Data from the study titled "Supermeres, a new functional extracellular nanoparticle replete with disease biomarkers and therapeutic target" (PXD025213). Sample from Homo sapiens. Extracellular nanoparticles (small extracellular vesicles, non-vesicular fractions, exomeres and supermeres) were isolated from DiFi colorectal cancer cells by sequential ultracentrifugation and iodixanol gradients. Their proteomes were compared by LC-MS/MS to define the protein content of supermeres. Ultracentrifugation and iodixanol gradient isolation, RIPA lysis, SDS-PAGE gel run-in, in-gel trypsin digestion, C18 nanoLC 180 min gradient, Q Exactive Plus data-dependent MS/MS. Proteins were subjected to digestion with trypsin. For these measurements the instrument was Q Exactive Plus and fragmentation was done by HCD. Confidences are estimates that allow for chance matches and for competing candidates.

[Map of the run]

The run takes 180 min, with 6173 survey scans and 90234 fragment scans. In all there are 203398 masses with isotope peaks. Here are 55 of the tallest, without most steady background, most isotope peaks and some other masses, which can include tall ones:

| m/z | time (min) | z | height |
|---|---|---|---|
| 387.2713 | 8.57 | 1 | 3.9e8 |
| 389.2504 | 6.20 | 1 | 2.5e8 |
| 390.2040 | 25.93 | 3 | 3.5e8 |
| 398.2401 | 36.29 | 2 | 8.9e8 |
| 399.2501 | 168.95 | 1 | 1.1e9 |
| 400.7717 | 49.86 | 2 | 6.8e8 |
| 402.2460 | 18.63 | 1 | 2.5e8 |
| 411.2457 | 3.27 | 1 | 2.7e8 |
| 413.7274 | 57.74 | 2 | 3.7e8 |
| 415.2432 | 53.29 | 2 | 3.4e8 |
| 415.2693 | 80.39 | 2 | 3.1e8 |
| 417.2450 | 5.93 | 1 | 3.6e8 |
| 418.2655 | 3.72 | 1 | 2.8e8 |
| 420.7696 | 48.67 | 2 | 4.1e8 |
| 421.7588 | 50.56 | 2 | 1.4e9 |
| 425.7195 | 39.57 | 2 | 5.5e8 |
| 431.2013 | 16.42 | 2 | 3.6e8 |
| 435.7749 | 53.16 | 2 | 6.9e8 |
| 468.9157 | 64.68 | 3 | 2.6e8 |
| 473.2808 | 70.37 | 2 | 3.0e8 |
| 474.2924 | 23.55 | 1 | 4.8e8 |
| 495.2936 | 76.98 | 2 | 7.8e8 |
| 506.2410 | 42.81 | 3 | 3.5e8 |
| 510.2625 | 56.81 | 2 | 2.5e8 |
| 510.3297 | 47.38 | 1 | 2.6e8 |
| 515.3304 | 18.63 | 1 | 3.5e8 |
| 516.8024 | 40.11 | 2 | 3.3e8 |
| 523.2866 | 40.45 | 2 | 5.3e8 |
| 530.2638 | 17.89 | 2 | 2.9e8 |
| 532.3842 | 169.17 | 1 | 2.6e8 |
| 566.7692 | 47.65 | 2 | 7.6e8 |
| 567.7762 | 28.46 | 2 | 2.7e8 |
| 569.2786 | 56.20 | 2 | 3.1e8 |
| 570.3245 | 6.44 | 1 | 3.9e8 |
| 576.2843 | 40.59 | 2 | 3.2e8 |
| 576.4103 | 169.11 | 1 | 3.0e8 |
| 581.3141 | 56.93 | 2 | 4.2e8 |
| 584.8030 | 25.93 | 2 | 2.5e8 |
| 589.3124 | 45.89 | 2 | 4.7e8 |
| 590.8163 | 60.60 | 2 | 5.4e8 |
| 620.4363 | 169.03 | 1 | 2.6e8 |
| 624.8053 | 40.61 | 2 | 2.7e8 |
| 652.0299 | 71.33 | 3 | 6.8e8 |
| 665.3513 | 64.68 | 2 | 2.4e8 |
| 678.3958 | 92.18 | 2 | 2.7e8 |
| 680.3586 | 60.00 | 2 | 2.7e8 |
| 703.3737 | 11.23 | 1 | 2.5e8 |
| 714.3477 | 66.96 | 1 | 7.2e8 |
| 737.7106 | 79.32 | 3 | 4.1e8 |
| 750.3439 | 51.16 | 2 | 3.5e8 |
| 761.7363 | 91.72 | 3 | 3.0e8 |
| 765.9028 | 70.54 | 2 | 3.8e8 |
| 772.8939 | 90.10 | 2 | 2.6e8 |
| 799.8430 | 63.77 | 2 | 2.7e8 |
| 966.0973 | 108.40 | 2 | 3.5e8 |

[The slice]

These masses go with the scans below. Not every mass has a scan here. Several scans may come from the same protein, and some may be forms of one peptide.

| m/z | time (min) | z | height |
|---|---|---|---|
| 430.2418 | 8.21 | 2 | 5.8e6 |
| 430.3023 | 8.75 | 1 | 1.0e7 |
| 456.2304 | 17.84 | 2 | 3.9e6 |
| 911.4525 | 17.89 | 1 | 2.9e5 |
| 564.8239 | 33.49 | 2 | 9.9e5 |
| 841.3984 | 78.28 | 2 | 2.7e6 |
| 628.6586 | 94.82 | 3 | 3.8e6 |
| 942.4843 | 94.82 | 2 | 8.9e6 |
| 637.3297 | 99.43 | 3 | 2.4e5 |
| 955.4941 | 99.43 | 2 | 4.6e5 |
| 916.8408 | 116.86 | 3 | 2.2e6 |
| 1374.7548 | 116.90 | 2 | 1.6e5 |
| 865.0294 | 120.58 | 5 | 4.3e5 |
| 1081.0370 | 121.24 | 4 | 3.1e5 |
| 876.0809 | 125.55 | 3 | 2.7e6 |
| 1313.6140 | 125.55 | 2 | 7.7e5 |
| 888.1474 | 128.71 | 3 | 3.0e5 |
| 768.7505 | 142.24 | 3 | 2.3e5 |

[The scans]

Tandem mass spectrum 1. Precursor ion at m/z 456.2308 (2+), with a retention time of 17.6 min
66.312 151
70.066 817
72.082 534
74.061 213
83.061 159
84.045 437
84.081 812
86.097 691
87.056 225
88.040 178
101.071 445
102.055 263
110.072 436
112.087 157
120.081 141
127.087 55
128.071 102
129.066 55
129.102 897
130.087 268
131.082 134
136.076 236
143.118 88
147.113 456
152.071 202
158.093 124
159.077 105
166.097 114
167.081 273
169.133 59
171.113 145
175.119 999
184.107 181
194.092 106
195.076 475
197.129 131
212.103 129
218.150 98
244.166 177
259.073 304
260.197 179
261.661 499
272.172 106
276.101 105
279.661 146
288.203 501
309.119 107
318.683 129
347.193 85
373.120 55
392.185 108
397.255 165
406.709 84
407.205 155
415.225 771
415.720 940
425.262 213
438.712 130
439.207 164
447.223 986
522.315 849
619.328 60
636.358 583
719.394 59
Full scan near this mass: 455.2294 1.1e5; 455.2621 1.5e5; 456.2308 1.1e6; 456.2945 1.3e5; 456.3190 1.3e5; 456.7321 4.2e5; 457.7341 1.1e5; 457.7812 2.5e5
Annotation: y1 175.119, y2 288.203, y3 425.262, y4 522.315, y4(2+) 261.661, y5 636.358, y5(2+) 318.683, b2 276.101, y1-NH3 158.093, y5-NH3 619.328, y6-CH4SO 719.394, b2-CH4SO 212.103, b2-NH3 259.073, b3-NH3 373.120, a1 101.071, precursor-H2O(2+) 447.223, imm P 70.066, imm Q-NH3 84.045, imm L/I 86.097, imm N 87.056, imm H 110.072, imm R-NH3 112.087
Interpretation: QM[Oxidation]NPHIR
Chance of being right: 99%
From: Ubiquitin-like modifier-activating enzyme 1 (UBA1, P22314)

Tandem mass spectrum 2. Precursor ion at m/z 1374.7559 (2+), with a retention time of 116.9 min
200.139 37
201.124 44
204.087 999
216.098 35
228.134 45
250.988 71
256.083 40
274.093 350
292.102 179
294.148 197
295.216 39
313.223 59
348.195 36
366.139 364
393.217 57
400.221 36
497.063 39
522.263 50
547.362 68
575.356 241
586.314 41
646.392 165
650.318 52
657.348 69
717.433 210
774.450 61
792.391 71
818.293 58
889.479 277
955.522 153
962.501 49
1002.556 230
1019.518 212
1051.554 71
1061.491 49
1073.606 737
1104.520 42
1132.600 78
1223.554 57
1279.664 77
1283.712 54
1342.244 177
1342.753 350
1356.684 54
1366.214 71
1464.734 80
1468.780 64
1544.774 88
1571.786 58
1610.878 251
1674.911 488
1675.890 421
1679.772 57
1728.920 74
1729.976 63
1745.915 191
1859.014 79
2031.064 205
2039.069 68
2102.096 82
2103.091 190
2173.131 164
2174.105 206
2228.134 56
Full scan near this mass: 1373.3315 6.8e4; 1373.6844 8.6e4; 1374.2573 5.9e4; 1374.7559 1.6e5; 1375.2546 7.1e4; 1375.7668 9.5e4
Annotation: y2 294.148, y3 393.217, y4 522.263, y5 650.318, y7 792.391, y9 962.501, y10 1019.518, y11 1132.600, y12 1279.664, y14 1464.734, y16 1674.911, y17 1745.915, y18 1859.014, y20 2031.064, y21 2102.096, y21(2+) 1051.554, y22 2173.131, b3 313.223, b5 575.356, b6 646.392, b7 717.433, b8 774.450, b9 889.479, b10 1002.556, b11 1073.606, y10-CH4SO 955.522, y17-NH3 1728.920, b3-H2O 295.216, a5 547.362, precursor-CH4SO(2+) 1342.244, internal IN-CO 200.139, internal IN 228.134, internal LAY 348.195, precursor-CH4SO(2+) 13C 1342.753, y21 13C 2103.091
Interpretation: KLAYVAAGDLAPINAFIGGLAAQEVM[Oxidation]K via the M+1 peak
Chance of being right: 99%
From: Ubiquitin-like modifier-activating enzyme 1 (UBA1, P22314)

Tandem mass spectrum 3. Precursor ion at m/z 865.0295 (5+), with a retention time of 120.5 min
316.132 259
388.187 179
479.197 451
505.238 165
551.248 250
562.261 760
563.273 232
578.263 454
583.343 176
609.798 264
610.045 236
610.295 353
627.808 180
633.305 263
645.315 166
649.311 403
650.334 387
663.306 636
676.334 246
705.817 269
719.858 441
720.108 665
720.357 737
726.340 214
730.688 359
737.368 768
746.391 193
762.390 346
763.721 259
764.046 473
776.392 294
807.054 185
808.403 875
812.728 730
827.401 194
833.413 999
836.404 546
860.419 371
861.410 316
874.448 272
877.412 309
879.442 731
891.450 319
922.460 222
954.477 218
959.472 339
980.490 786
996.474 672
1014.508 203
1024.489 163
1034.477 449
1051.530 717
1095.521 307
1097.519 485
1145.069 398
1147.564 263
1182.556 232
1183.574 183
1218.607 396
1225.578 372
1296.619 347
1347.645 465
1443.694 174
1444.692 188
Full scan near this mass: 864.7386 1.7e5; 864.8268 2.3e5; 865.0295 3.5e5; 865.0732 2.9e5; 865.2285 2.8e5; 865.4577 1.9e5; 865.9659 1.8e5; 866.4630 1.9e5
Annotation: y4 505.238, y5 562.261, y6 663.306, y7 776.392, y8 833.413, y9 996.474, y10 1097.519, y11 1225.578, y12 1296.619, y13 1443.694, b4 551.248, b12(2+) 726.340, b17(3+) 676.334, b18(2+) 1095.521, b18(3+) 730.688, b19(2+) 1145.069, b19(3+) 763.721, b20(2+) 1218.607, b20(3+) 812.728, b21(3+) 836.404, b25(3+) 959.472, y15-NH3(2+) 827.401, y13 13C 1444.692
Interpretation: RC[Carbamidomethyl]PHPLTFDVNNPLHLDYVM[Oxidation]AAANLFAQTYGLTGSQDR via the M+2 peak
Chance of being right: 75%
Lower-ranked matches: RC[Carbamidomethyl]PHPLTFDVNNPLHLDYVM[Oxidation]AAAN[Deamidated]LFAQTYGLTGSQDR via the M+1 peak 10%
From: Ubiquitin-like modifier-activating enzyme 1 (UBA1, P22314)

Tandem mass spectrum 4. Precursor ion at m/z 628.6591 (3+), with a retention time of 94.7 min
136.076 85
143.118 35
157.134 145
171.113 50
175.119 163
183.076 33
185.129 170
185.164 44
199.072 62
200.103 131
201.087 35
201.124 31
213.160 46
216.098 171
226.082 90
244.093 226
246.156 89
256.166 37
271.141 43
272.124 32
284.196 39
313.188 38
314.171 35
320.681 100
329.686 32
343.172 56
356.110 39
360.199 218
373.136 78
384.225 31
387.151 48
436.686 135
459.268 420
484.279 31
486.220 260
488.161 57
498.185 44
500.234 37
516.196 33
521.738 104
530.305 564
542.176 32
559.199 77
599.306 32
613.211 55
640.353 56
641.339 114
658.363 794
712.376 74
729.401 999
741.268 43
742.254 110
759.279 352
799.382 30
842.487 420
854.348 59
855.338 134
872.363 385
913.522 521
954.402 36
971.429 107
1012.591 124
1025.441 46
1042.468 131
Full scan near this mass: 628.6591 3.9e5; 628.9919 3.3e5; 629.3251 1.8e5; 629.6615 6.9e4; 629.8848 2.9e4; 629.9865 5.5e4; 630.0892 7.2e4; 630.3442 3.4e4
Annotation: y1 175.119, y2 246.156, y3 360.199, y4 459.268, y5 530.305, y6 658.363, y6(2+) 329.686, y7 729.401, y8 842.487, y9 913.522, y10 1012.591, b2 244.093, b3 373.136, b4 488.161, b5 559.199, b7 759.279, b8 872.363, b9 971.429, b10 1042.468, y3-NH3 343.172, y6-NH3 641.339, y7-NH3 712.376, b2-H2O 226.082, b3-NH3 356.110, b5-NH3 542.176, b6-NH3 613.211, b7-H2O 741.268, b7-NH3 742.254, b8-H2O 854.348, b8-NH3 855.338, b9-NH3 954.402, b10-NH3 1025.441, a2 216.098, internal VA-CO 143.118, internal AL-CO 157.134, internal VA 171.113, internal AE-H2O 183.076, internal AL 185.129, internal LV-CO 185.164, internal AQ 200.103, internal AE 201.087, internal LV 213.160, internal ALA 256.166, internal AQA 271.141, internal AAE 272.124, internal LVA 284.196, internal LAQ 313.188, internal AEL 314.171, internal ALAQ 384.225, internal EDAA 387.151
Interpretation: NEEDAAELVALAQAVNAR
Chance of being right: 99%
From: Ubiquitin-like modifier-activating enzyme 1 (UBA1, P22314)

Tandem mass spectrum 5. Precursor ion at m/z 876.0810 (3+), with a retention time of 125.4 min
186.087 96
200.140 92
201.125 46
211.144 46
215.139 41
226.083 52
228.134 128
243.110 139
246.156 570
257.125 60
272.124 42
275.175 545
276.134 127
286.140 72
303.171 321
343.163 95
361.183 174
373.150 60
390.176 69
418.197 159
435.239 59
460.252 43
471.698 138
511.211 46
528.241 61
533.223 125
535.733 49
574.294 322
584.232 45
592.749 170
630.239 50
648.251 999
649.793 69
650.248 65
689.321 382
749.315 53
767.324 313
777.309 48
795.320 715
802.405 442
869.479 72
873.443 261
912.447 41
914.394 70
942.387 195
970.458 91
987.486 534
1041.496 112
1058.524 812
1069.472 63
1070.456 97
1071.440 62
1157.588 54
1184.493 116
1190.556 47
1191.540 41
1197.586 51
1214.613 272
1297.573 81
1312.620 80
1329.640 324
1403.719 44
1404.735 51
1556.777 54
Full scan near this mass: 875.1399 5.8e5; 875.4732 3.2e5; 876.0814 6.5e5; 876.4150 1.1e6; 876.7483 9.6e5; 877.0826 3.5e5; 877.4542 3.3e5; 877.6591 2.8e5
Annotation: y2 246.156, y3 361.183, y4 460.252, y5 574.294, y6 689.321, y7 802.405, y8 873.443, y9 987.486, y10 1058.524, y11 1157.588, y12 1214.613, y13 1329.640, y15 1556.777, b2 303.171, b3 418.197, b4 533.223, b5 648.251, b6 795.320, b7 942.387, b8 1070.456, b9 1184.493, b10 1297.573, y9-NH3 970.458, y10-NH3 1041.496, y12-NH3 1197.586, y13-NH3 1312.620, b5-H2O 630.239, b6-H2O 777.309, a2 275.175, a6 767.324, a7 914.394, internal AN 186.087, internal NL-CO 200.140, internal NL 228.134, internal QN 243.110, internal ANA 257.125, internal DGV 272.124, internal FQ 276.134, internal LDG 286.140, internal NLD 343.163, internal FQN 390.176
Interpretation: [Delta:H(2)C(2)]-IYDDDFFQNLDGVANALDNVDAR
Chance of being right: 85%
From: Ubiquitin-like modifier-activating enzyme 1 (UBA1, P22314)

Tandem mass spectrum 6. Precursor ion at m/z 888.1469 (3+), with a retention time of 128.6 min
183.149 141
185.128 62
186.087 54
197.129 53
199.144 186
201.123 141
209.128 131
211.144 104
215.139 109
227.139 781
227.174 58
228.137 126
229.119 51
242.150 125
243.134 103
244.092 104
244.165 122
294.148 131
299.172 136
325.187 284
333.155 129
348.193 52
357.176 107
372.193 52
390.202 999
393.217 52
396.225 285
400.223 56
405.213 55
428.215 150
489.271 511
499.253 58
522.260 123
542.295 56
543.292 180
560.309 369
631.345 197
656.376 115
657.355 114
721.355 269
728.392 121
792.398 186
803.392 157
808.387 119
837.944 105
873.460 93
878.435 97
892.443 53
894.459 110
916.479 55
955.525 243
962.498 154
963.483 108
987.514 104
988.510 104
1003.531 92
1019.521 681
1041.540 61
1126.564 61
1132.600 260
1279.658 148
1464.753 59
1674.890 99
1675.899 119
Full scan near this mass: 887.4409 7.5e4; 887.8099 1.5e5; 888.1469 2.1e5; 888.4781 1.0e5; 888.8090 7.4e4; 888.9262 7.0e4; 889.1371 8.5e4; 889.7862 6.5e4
Annotation: -
Interpretation: unassigned

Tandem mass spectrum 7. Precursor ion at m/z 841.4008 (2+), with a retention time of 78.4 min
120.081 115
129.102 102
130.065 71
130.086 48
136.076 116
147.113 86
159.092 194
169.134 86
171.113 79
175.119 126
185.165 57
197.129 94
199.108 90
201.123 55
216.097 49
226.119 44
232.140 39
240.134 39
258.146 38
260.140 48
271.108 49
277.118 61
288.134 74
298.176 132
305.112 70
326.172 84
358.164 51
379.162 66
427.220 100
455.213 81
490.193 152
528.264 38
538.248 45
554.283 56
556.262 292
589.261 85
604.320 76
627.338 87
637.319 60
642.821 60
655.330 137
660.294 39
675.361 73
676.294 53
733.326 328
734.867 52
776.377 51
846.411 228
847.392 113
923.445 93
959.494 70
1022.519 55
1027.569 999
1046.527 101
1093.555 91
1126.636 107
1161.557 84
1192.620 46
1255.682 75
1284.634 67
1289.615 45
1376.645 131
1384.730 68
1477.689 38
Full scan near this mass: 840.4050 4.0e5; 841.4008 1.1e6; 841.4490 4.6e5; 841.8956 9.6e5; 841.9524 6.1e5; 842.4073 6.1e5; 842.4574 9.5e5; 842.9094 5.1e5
Annotation: y1 147.113, y7 776.377, y8 923.445, y9 1022.519, y10 1093.555, y11 1192.620, b2 305.112, b4 490.193, b5 589.261, b6 660.294, y1-H2O 129.102, y1-NH3 130.086, y2-H2O 258.146, a2 277.118, imm F 120.081, imm Y 136.076
Interpretation: [Delta:H(2)C(2)]-YDGQVAVFGSDLQEK
Chance of being right: 85%
From: Ubiquitin-like modifier-activating enzyme 1 (UBA1, P22314)

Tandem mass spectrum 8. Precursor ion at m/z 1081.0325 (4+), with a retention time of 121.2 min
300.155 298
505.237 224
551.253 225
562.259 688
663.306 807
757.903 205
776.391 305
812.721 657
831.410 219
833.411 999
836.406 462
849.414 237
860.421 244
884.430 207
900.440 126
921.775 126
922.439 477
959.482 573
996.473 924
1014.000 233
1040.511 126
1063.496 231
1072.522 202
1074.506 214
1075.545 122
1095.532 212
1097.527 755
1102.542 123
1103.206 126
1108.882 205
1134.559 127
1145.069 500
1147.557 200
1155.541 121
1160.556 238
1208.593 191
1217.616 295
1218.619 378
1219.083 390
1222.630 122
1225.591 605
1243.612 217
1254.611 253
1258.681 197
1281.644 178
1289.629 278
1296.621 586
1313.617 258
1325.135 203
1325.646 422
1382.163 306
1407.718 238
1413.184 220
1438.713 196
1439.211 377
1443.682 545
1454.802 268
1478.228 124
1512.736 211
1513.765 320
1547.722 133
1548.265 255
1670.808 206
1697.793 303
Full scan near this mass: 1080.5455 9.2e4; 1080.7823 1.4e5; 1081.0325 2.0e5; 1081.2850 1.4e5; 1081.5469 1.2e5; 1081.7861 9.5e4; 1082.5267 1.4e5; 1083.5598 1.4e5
Annotation: y4 505.237, y5 562.259, y6 663.306, y7 776.391, y8 833.411, y9 996.473, y10 1097.527, y11 1225.591, y12 1296.621, y13 1443.682, y15 1670.808, b4 551.253, b14(2+) 831.410, b17(2+) 1014.000, b18(2+) 1095.532, b19(2+) 1145.069, b20(3+) 812.721, b21(3+) 836.406, b22(2+) 1289.629, b23(2+) 1325.135, b24(2+) 1382.163, b24(3+) 921.775, b25(2+) 1438.713, b25(3+) 959.482, b23(2+) 13C 1325.646, b25(2+) 13C 1439.211
Interpretation: RC[Carbamidomethyl]PHPLTFDVNNPLHLDYVM[Oxidation]AAANLFAQTYGLTGSQDR via the M+2 peak
Chance of being right: 90%
Lower-ranked matches: RC[Carbamidomethyl]PHPLTFDVNNPLHLDYVM[Oxidation]AAAN[Deamidated]LFAQTYGLTGSQDR via the M+1 peak 5%
From: Ubiquitin-like modifier-activating enzyme 1 (UBA1, P22314)

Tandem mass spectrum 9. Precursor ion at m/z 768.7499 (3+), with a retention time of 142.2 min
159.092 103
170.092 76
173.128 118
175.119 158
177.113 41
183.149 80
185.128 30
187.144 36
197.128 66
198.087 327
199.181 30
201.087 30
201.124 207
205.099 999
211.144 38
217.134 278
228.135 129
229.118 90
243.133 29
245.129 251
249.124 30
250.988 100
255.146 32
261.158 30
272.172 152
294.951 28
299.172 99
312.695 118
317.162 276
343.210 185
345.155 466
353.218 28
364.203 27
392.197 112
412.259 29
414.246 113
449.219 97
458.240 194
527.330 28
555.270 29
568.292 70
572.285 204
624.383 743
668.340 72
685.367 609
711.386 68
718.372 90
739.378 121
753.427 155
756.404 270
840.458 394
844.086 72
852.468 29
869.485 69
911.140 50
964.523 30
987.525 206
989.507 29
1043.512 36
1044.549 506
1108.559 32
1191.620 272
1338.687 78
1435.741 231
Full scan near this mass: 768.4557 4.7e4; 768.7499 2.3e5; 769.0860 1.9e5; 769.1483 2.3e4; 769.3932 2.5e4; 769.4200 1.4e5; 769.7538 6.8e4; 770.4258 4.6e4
Annotation: y1 175.119, y2 272.172, y3 343.210, y4 414.246, y5 527.330, y6 624.383, y6(2+) 312.695, y7 753.427, y8 840.458, y9 987.525, y10 1044.549, y11 1191.620, y12 1338.687, y13 1435.741, y13(2+) 718.372, b2 198.087, b3 345.155, b4 458.240, b5 572.285, b6 685.367, b7 756.404, b8 869.485, y2-NH3 255.146, b6-NH3 668.340, b7-NH3 739.378, b8-NH3 852.468, a2 170.092, a3 317.162, internal LP-CO 183.149, internal LA 185.128, internal GF 205.099, internal LP 211.144, internal PF-CO 217.134, internal LN 228.135, internal PF 245.129, internal FL 261.158, internal NLA 299.172, internal PLAA 353.218, internal PFF 392.197, internal LNLA 412.259, internal PFFG 449.219
Interpretation: [Delta:H(2)C(2)]-NGFLNLALPFFGFSEPLAAPR
Chance of being right: 85%
From: Ubiquitin-like modifier-activating enzyme 1 (UBA1, P22314)

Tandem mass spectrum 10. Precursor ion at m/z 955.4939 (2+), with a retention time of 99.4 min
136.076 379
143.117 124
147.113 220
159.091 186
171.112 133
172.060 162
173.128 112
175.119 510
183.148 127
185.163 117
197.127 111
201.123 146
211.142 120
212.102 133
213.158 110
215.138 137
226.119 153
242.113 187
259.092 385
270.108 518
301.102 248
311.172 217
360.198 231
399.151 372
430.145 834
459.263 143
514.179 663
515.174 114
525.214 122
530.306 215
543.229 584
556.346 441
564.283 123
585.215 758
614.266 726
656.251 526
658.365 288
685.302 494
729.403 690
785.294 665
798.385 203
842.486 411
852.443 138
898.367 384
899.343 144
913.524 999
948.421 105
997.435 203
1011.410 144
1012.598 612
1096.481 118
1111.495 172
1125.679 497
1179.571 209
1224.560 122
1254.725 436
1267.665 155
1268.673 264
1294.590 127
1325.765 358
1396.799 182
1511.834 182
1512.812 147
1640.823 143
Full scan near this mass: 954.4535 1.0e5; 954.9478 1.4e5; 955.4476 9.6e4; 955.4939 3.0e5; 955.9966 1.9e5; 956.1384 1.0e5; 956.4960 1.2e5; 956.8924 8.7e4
Relative to scan 4, this peptide measures about 26.02 Da heavier. Recurring here: that scan's y3, y4, y5, y6, y7, y8, y9 and y10. Shifted by that mass: that scan's b2 to 270.108, b3 to 399.151, b4 to 514.179, b5 to 585.215, b7 to 785.294.
Annotation: y1 175.119, y3 360.198, y4 459.263, y5 530.306, y6 658.365, y7 729.403, y8 842.486, y9 913.524, y10 1012.598, y11 1125.679, y12 1254.725, y13 1325.765, y14 1396.799, y15 1511.834, b2 270.108, b3 399.151, b4 514.179, b5 585.215, b6 656.251, b7 785.294, b8 898.367, b9 997.435, a2 242.113, internal VA-CO 143.117, internal VA 171.112, internal LV-CO 185.163, internal LV 213.158, internal EE 259.092
Interpretation: [Delta:H(2)C(2)]-NEEDAAELVALAQAVNAR
Chance of being right: 90%
From: Ubiquitin-like modifier-activating enzyme 1 (UBA1, P22314)

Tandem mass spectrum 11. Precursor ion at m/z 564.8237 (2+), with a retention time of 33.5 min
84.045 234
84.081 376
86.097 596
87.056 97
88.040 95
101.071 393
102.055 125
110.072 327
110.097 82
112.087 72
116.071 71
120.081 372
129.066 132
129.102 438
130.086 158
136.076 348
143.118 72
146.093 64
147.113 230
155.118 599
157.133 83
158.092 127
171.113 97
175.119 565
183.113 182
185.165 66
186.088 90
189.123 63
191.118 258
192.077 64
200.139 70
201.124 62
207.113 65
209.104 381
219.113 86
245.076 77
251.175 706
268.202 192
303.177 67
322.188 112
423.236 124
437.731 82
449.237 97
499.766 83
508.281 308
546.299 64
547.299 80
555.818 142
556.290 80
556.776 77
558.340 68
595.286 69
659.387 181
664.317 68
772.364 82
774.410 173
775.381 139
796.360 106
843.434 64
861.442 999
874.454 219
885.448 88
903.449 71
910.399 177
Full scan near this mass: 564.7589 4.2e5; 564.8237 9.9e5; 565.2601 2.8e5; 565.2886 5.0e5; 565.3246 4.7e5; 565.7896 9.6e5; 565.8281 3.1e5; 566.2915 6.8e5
Annotation: y1 175.119, y6 558.340, y7 659.387, y8 774.410, y9 861.442, b2 268.202, y1-NH3 158.092, y9-H2O 843.434, b2-NH3 251.175, precursor-H2O(2+) 555.818, imm K-NH3 84.081, imm L/I 86.097, imm D 88.040, imm R-NH3 112.087
Interpretation: [Delta:H(2)C(2)]-LKSDTAAAAVR
Chance of being right: 45%
From: Ubiquitin-like modifier-activating enzyme 1 (UBA1, P22314), if the peptide is right

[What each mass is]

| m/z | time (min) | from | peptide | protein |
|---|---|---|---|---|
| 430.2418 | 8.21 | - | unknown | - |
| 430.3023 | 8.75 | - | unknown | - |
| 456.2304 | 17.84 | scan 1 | QM[Oxidation]NPHIR | UBA1 |
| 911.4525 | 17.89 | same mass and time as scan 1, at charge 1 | QM[Oxidation]NPHIR | UBA1 |
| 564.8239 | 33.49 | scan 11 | [Delta:H(2)C(2)]-LKSDTAAAAVR (only a guess) | UBA1, if the peptide is right |
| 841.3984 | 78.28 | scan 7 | [Delta:H(2)C(2)]-YDGQVAVFGSDLQEK | UBA1 |
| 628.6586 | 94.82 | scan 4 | NEEDAAELVALAQAVNAR | UBA1 |
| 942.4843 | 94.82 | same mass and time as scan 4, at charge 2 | NEEDAAELVALAQAVNAR | UBA1 |
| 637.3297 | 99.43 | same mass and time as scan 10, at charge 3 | [Delta:H(2)C(2)]-NEEDAAELVALAQAVNAR | UBA1 |
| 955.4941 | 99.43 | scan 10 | [Delta:H(2)C(2)]-NEEDAAELVALAQAVNAR | UBA1 |
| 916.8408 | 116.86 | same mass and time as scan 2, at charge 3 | KLAYVAAGDLAPINAFIGGLAAQEVM[Oxidation]K via the M+1 peak | UBA1 |
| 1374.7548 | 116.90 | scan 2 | KLAYVAAGDLAPINAFIGGLAAQEVM[Oxidation]K via the M+1 peak | UBA1 |
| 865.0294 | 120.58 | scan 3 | RC[Carbamidomethyl]PHPLTFDVNNPLHLDYVM[Oxidation]AAANLFAQTYGLTGSQDR via the M+2 peak (uncertain) | UBA1 |
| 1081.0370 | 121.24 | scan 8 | RC[Carbamidomethyl]PHPLTFDVNNPLHLDYVM[Oxidation]AAANLFAQTYGLTGSQDR via the M+2 peak | UBA1 |
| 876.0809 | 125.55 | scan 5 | [Delta:H(2)C(2)]-IYDDDFFQNLDGVANALDNVDAR | UBA1 |
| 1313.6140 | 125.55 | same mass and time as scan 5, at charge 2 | [Delta:H(2)C(2)]-IYDDDFFQNLDGVANALDNVDAR | UBA1 |
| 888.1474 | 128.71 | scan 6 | unknown | - |
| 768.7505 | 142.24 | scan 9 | [Delta:H(2)C(2)]-NGFLNLALPFFGFSEPLAAPR | UBA1 |

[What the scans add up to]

- Scans 1, 2, 3, 4, 5, 7, 8, 9 and 10: 7 peptides of Ubiquitin-like modifier-activating enzyme 1 (UBA1, P22314). These scans cover residues 351-368, 385-411, 451-465, 538-544, 559-581, 747-784 and 924-944 of its 1058 residues. Scan 11 may belong here too.